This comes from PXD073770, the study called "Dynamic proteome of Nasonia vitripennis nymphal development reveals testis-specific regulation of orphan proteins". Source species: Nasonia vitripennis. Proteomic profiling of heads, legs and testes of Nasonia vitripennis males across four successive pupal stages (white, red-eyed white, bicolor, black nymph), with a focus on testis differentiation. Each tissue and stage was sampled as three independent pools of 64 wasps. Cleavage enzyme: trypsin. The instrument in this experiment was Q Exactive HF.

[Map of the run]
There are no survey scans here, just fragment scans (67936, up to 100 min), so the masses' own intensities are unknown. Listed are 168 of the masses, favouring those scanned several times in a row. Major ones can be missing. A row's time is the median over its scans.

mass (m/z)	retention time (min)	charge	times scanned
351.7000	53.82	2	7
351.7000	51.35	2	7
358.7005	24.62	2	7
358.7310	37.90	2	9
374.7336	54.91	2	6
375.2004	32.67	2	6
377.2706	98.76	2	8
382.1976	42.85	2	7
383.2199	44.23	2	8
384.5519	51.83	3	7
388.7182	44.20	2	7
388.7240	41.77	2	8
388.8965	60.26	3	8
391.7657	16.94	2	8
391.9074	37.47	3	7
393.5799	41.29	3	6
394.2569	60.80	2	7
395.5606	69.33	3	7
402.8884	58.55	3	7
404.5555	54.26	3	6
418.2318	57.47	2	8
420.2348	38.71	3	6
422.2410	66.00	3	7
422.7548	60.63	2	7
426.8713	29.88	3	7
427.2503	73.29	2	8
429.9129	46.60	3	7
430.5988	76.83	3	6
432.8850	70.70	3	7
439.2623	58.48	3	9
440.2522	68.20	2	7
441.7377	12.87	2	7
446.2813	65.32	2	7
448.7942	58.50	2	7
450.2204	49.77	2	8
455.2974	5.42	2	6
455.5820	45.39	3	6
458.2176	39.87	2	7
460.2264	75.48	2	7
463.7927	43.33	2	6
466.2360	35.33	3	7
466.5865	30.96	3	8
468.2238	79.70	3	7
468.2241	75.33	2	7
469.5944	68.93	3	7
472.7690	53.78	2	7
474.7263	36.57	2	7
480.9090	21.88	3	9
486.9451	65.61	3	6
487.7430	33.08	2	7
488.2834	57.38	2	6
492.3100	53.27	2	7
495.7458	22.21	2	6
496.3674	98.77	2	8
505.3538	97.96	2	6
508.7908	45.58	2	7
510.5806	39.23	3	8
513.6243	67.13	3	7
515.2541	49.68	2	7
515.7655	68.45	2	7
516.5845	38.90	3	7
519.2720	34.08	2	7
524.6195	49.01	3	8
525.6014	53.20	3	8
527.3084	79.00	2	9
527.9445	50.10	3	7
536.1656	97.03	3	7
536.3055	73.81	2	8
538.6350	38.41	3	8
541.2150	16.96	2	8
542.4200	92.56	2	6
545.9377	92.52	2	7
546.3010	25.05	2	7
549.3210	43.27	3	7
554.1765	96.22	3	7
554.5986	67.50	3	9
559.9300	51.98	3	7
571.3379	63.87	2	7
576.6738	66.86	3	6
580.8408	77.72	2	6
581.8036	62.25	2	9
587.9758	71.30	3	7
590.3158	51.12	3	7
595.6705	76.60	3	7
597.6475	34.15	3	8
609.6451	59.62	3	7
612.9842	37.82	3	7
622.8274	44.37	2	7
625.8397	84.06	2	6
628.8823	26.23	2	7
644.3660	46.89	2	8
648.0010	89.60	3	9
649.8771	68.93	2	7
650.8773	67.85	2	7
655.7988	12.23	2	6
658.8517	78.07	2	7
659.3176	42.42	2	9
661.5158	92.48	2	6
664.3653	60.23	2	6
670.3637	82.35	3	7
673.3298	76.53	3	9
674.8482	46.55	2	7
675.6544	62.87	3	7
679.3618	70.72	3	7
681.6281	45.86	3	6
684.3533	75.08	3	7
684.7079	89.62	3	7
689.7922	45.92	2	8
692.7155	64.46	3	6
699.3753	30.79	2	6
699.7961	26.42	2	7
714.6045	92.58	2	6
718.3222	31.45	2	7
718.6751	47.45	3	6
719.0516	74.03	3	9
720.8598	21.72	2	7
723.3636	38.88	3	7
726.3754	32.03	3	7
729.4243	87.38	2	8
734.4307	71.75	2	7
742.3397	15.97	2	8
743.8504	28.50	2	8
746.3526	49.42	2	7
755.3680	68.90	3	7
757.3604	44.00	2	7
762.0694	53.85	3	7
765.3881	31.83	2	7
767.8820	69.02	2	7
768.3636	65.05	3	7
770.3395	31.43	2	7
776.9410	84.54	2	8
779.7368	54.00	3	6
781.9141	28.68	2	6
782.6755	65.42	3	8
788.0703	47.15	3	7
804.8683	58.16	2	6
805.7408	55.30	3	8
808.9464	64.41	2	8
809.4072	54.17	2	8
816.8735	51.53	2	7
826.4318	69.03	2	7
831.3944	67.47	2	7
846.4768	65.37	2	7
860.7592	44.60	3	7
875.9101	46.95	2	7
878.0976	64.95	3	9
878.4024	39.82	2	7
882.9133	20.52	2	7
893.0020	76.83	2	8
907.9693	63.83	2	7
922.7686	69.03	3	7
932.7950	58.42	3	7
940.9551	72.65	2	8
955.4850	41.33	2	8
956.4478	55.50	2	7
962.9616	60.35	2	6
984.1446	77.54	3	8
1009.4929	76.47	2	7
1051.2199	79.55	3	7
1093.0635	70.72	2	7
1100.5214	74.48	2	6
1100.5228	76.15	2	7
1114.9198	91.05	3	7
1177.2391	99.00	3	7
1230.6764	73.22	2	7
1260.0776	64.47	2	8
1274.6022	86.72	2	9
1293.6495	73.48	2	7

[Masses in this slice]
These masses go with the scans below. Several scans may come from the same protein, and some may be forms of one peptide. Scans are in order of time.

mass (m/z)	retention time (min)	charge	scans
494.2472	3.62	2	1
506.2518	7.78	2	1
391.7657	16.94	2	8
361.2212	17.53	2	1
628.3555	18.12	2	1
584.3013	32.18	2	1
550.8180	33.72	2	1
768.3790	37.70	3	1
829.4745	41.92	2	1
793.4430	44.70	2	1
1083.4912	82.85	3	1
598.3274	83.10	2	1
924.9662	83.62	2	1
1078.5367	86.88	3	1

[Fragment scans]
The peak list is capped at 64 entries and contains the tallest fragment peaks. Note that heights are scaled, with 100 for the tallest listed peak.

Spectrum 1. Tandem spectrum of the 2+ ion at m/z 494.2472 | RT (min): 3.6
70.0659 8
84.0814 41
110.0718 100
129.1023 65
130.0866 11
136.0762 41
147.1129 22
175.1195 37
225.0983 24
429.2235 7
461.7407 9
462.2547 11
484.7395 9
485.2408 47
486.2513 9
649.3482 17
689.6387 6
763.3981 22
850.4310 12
Putative peptide: HSNHSLHR
How sure: confident
Peaks accounted for:
m/z 175.1195: y1+
m/z 649.3482: y5+
m/z 763.3981: y6+
m/z 850.4310: y7+
m/z 225.0983: b2+
m/z 485.2408: p-H2O++
m/z 110.0718: H immonium

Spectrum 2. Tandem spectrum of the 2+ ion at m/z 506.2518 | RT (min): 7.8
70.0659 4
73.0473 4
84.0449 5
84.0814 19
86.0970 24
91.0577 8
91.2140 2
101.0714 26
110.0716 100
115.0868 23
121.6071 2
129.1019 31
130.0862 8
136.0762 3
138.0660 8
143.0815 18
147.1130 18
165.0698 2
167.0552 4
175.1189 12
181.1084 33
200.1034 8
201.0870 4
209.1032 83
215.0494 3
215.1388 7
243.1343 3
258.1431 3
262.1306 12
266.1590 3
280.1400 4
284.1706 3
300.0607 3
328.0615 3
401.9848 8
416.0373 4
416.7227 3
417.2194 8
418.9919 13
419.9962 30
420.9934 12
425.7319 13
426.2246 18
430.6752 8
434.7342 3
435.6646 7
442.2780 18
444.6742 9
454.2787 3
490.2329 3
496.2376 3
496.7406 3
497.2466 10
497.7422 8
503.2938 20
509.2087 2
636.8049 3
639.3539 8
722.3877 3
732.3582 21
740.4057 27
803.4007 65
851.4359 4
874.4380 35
Putative peptide: HAAGGDISQR
How sure: confident
Peaks accounted for:
m/z 175.1189: y1+
m/z 503.2938: y4+
m/z 732.3582: y7+
m/z 803.4007: y8+
m/z 874.4380: y9+
m/z 209.1032: b2+
m/z 280.1400: b3+
m/z 509.2087: b6+
m/z 262.1306: b3-H2O+
m/z 181.1084: a2+
m/z 497.2466: p-H2O++
m/z 497.7422: p-NH3++
m/z 115.0868: int. AA-CO
m/z 143.0815: int. AA
m/z 200.1034: int. AAG
m/z 84.0449: Q-NH3 immonium
m/z 86.0970: L/I immonium
m/z 101.0714: Q immonium
m/z 110.0716: H immonium

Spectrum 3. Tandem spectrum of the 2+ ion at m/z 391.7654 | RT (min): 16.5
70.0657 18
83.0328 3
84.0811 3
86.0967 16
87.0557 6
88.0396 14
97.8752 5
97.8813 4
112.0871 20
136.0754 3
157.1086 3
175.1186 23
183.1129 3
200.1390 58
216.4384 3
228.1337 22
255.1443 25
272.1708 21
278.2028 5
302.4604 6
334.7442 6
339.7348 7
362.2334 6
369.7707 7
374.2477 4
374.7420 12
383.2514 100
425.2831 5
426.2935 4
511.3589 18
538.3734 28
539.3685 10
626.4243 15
Putative peptide: unidentified

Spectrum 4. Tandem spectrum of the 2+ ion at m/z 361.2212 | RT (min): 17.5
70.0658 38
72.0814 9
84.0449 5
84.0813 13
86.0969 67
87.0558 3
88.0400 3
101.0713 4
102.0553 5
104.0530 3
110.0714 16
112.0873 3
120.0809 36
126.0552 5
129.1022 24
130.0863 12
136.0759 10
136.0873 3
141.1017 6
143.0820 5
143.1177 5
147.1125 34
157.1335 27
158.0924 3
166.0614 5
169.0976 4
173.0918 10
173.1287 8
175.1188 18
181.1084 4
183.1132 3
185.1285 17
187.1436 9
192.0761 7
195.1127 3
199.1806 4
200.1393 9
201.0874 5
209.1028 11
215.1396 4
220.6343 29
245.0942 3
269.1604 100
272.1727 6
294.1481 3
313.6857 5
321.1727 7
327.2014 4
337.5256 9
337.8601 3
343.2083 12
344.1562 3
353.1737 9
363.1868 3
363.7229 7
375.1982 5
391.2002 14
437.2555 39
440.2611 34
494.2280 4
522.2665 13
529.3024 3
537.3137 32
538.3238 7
Putative peptide: IAPPPAR
How sure: probable
Peaks accounted for:
m/z 175.1188: y1+
m/z 343.2083: y3+
m/z 440.2611: y4+
m/z 220.6343: y4++
m/z 537.3137: y5+
m/z 269.1604: y5++
m/z 185.1285: b2+
m/z 158.0924: y1-NH3+
m/z 157.1335: a2+
m/z 141.1017: int. AP-CO
m/z 169.0976: int. AP
m/z 195.1127: int. PP
m/z 70.0658: P immonium
m/z 86.0969: L/I immonium
m/z 112.0873: R-NH3 immonium

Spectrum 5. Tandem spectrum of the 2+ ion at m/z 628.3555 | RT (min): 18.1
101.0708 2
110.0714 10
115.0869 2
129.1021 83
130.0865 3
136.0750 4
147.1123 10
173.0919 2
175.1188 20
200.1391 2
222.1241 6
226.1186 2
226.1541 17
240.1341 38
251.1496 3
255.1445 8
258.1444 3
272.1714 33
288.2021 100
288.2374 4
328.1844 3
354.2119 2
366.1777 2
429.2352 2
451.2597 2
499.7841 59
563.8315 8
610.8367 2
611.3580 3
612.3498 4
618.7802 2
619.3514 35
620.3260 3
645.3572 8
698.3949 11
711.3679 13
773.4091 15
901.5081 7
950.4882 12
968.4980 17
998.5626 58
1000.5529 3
Putative peptide: EKPKQELDLR
How sure: confident
Peaks accounted for:
m/z 175.1188: y1+
m/z 288.2021: y2+
m/z 645.3572: y5+
m/z 773.4091: y6+
m/z 901.5081: y7+
m/z 451.2597: y7++
m/z 998.5626: y8+
m/z 499.7841: y8++
m/z 563.8315: y9++
m/z 258.1444: b2+
m/z 968.4980: b8+
m/z 240.1341: b2-H2O+
m/z 950.4882: b8-H2O+
m/z 619.3514: p-H2O++
m/z 226.1541: int. KP
m/z 354.2119: int. PKQ
m/z 711.3679: int. PKQELD
m/z 101.0708: Q immonium

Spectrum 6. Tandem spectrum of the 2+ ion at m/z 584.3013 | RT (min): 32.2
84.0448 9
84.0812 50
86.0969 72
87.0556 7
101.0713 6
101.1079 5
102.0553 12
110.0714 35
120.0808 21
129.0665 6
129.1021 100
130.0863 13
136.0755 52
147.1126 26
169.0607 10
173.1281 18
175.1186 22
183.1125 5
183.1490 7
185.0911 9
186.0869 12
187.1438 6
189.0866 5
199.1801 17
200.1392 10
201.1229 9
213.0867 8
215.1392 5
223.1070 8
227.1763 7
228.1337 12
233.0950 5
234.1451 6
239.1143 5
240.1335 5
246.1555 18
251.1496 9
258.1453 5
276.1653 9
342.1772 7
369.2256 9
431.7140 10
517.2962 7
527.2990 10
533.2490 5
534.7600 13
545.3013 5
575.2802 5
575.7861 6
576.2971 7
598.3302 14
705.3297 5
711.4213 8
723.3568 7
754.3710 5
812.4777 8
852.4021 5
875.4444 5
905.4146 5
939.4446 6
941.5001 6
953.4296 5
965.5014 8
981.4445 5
Putative peptide: unidentified

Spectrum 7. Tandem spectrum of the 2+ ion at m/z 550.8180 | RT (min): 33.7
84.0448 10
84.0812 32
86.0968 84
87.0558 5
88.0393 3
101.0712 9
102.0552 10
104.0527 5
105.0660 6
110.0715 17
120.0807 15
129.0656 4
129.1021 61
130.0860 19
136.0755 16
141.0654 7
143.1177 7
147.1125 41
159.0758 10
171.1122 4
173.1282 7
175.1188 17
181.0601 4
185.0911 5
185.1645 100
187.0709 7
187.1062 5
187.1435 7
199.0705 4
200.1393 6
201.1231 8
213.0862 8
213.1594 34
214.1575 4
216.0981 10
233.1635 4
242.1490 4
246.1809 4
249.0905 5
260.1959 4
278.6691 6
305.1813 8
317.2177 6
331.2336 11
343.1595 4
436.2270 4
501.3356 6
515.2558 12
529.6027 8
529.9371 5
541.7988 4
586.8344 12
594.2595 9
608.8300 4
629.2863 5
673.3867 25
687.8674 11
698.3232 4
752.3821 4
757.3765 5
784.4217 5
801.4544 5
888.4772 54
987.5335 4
Putative peptide: LVSQGDAVAIK
How sure: confident
Peaks accounted for:
m/z 147.1125: y1+
m/z 260.1959: y2+
m/z 331.2336: y3+
m/z 501.3356: y5+
m/z 673.3867: y7+
m/z 888.4772: y9+
m/z 213.1594: b2+
m/z 129.1021: y1-H2O+
m/z 130.0860: y1-NH3+
m/z 784.4217: y8-NH3+
m/z 436.2270: y9-NH3++
m/z 185.1645: a2+
m/z 143.1177: int. AV-CO
m/z 159.0758: int. DA-CO
m/z 171.1122: int. AV
m/z 187.0709: int. DA
m/z 187.1062: int. VS
m/z 216.0981: int. SQ
m/z 242.1490: int. AVA
m/z 343.1595: int. GDAV
m/z 84.0448: Q-NH3 immonium
m/z 84.0812: K-NH3 immonium
m/z 86.0968: L/I immonium
m/z 88.0393: D immonium
m/z 101.0712: Q immonium

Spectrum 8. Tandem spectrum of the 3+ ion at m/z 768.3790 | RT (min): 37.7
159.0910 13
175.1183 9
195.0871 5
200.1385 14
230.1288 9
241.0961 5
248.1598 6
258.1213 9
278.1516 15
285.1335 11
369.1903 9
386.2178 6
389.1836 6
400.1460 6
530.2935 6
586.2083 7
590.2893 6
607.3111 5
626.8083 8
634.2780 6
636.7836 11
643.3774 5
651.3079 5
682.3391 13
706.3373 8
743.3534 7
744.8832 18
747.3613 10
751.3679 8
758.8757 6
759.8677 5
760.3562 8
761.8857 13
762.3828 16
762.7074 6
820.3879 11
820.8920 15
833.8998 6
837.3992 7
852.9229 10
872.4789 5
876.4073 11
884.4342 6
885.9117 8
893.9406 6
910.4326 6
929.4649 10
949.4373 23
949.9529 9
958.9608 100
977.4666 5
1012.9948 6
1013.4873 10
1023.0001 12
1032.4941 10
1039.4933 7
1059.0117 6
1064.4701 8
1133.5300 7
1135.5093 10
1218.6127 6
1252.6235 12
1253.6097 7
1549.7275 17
Putative peptide: no reliable match

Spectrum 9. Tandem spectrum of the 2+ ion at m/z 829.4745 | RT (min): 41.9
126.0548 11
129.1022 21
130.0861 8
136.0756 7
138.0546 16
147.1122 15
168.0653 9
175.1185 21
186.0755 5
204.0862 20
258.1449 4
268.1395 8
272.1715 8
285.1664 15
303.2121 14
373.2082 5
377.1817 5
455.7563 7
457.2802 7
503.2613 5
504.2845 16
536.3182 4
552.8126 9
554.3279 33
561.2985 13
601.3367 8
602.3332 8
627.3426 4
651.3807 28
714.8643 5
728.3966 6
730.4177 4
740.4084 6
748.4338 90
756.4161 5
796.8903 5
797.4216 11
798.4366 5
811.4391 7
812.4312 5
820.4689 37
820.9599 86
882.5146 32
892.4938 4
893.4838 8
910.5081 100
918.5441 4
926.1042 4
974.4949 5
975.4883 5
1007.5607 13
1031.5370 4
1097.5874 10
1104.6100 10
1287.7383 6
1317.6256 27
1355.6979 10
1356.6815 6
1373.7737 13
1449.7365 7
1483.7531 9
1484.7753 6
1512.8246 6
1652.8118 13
Putative peptide: QRPSTGIGLPPPPGGVK
How sure: confident
Peaks accounted for:
m/z 147.1122: y1+
m/z 457.2802: y5+
m/z 554.3279: y6+
m/z 651.3807: y7+
m/z 748.4338: y8+
m/z 918.5441: y10+
m/z 1373.7737: y15+
m/z 285.1664: b2+
m/z 740.4084: b7+
m/z 797.4216: b8+
m/z 910.5081: b9+
m/z 455.7563: b9++
m/z 1007.5607: b10+
m/z 504.2845: b10++
m/z 1104.6100: b11+
m/z 552.8126: b11++
m/z 601.3367: b12++
m/z 756.4161: b16++
m/z 129.1022: y1-H2O+
m/z 130.0861: y1-NH3+
m/z 536.3182: y12-NH3++
m/z 268.1395: b2-NH3+
m/z 892.4938: b9-H2O+
m/z 893.4838: b9-NH3+
m/z 882.5146: a9+
m/z 820.4689: p-H2O++
m/z 820.9599: p-NH3++
m/z 503.2613: int. PPPPGG

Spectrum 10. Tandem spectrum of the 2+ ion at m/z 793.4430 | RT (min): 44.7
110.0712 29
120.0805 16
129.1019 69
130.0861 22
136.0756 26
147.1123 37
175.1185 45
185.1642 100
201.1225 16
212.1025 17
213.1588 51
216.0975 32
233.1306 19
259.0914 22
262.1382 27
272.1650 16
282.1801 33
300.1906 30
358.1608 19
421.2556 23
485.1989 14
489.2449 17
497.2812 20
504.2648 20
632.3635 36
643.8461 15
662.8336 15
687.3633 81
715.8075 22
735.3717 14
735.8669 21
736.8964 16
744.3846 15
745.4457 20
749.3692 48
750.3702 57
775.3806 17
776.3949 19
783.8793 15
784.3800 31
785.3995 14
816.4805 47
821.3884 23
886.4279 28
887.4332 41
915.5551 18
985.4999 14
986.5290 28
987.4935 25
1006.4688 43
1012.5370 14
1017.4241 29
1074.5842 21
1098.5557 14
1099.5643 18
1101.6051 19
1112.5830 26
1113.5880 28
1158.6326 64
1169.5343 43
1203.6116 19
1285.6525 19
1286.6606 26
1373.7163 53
Against scan 7, the neutral mass is about 485.25 Da heavier. The peaks in common include scan 7's b2+ and y1+. Shifted by that mass: that scan's y2+ to 745.4457 (y6+ here), y3+ to 816.4805 (y7+ here), y7+ to 1158.6326 (y11+ here), y9+ to 1373.7163 (y13+ here).
Putative peptide: LVSQGDAVAIKLEDK
How sure: confident
Peaks accounted for:
m/z 147.1123: y1+
m/z 262.1382: y2+
m/z 504.2648: y4+
m/z 632.3635: y5+
m/z 745.4457: y6+
m/z 816.4805: y7+
m/z 915.5551: y8+
m/z 1101.6051: y10+
m/z 1158.6326: y11+
m/z 643.8461: y12++
m/z 1373.7163: y13+
m/z 687.3633: y13++
m/z 736.8964: y14++
m/z 213.1588: b2+
m/z 300.1906: b3+
m/z 129.1019: y1-H2O+
m/z 130.0861: y1-NH3+
m/z 282.1801: b3-H2O+
m/z 185.1642: a2+
m/z 358.1608: int. LED

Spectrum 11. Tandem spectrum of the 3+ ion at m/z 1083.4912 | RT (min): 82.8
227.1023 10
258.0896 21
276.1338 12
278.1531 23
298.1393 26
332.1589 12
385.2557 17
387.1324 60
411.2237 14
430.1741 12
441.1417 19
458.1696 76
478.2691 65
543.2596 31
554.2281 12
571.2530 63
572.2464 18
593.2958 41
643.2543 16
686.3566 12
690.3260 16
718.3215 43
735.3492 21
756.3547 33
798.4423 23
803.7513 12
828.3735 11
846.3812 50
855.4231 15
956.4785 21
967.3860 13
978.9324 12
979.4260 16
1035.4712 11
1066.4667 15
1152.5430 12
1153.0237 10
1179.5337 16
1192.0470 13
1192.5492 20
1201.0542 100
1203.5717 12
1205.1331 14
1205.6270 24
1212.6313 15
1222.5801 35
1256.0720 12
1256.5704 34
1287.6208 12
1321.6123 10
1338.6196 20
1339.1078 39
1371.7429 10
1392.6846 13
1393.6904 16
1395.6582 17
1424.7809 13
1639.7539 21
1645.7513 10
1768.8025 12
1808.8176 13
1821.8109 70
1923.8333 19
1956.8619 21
Putative peptide: unknown
Part of the spectrum fits: C[Carbamidomethyl]PEALFQPSFLGMESC[Carbamidomethyl]GIHETVYNSIMK, charge 3, m/z 1082.49; its peaks: b2+ 258.0896, y2+ 278.1531, b3+ 387.1324, b4+ 458.1696, y4+ 478.2691, b5+ 571.2530, b6+ 718.3215, b7+ 846.3812

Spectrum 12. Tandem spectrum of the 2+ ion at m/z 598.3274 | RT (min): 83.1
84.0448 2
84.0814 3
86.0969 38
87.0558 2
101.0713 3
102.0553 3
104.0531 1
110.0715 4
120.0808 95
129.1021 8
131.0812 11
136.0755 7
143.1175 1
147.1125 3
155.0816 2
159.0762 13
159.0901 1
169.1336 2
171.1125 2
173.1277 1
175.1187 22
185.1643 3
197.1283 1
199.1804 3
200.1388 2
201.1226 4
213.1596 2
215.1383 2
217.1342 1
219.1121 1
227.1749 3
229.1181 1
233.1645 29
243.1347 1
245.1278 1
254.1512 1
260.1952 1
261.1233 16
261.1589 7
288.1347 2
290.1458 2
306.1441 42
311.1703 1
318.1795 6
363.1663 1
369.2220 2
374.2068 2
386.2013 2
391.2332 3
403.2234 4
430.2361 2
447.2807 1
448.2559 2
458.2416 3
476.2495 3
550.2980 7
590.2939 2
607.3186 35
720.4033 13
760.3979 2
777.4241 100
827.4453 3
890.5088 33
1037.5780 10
Putative peptide: SAFIGLGFLDR
How sure: confident
Peaks accounted for:
m/z 175.1187: y1+
m/z 290.1458: y2+
m/z 550.2980: y4+
m/z 607.3186: y5+
m/z 720.4033: y6+
m/z 777.4241: y7+
m/z 890.5088: y8+
m/z 1037.5780: y9+
m/z 159.0762: b2+
m/z 306.1441: b3+
m/z 476.2495: b5+
m/z 386.2013: y3-NH3+
m/z 590.2939: y5-NH3+
m/z 760.3979: y7-NH3+
m/z 288.1347: b3-H2O+
m/z 458.2416: b5-H2O+
m/z 131.0812: a2+
m/z 448.2559: a5+
m/z 143.1175: int. IG-CO
m/z 171.1125: int. IG
m/z 201.1226: int. LD-CO
m/z 219.1121: int. AF
m/z 229.1181: int. LD
m/z 233.1645: int. FI-CO
m/z 261.1589: int. FI
m/z 318.1795: int. FIG
m/z 86.0969: L/I immonium
m/z 120.0808: F immonium

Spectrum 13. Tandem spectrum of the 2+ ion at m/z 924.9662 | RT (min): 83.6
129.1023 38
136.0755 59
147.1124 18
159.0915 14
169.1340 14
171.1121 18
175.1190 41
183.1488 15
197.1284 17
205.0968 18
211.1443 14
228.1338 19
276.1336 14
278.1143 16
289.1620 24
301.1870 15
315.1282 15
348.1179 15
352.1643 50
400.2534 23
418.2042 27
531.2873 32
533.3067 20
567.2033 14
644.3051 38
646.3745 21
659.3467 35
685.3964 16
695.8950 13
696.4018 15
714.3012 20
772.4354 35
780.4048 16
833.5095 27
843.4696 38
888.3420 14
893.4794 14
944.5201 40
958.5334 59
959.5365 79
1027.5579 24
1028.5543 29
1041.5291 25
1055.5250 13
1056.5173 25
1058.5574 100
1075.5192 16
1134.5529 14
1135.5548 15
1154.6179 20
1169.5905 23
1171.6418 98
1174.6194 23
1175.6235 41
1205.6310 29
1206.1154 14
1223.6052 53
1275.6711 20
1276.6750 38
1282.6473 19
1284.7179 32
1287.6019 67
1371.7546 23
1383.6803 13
Putative peptide: unassigned

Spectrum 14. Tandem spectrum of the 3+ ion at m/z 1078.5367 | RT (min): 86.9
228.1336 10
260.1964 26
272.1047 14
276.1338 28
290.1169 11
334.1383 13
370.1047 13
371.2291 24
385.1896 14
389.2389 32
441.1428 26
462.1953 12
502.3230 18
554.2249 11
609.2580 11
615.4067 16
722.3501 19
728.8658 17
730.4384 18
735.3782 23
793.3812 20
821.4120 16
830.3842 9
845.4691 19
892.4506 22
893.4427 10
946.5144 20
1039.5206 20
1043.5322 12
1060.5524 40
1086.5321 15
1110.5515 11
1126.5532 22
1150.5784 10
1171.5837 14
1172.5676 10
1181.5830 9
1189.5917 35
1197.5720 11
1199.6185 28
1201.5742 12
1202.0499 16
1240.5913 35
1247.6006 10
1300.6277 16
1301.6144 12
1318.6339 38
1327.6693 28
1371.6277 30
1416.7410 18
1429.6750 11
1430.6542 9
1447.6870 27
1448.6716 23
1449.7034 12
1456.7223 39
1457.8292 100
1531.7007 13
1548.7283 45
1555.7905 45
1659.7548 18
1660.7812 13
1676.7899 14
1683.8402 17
Putative peptide: unassigned

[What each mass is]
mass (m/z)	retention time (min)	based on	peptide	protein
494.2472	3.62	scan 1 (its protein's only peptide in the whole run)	HSNHSLHR	THUMP domain-containing protein (A0A7M7IVQ8) (rests on one peptide)
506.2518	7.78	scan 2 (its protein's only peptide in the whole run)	HAAGGDISQR	SOSS complex subunit A homolog (A0A7M7T8P7) (rests on one peptide)
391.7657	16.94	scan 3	unknown	-
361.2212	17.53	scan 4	IAPPPAR	NECAP PHear domain-containing protein (A0A7M7QHG1)
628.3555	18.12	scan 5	EKPKQELDLR	NECAP PHear domain-containing protein (A0A7M7QHG1)
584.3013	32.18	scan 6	unknown	-
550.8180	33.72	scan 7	LVSQGDAVAIK	NECAP PHear domain-containing protein (A0A7M7QHG1)
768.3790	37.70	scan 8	unknown	-
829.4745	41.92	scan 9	QRPSTGIGLPPPPGGVK	NECAP PHear domain-containing protein (A0A7M7QHG1)
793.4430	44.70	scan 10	LVSQGDAVAIKLEDK	NECAP PHear domain-containing protein (A0A7M7QHG1)
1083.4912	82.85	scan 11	unknown	-
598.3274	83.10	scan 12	SAFIGLGFLDR	NECAP PHear domain-containing protein (A0A7M7QHG1)
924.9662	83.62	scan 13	unknown	-
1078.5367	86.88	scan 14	unknown	-

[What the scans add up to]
- Scans 4, 5, 7, 9, 10 and 12: 6 peptides of NECAP PHear domain-containing protein (A0A7M7QHG1). These scans cover residues 50-64, 104-114, 142-151 and 178-201 of its 256 residues.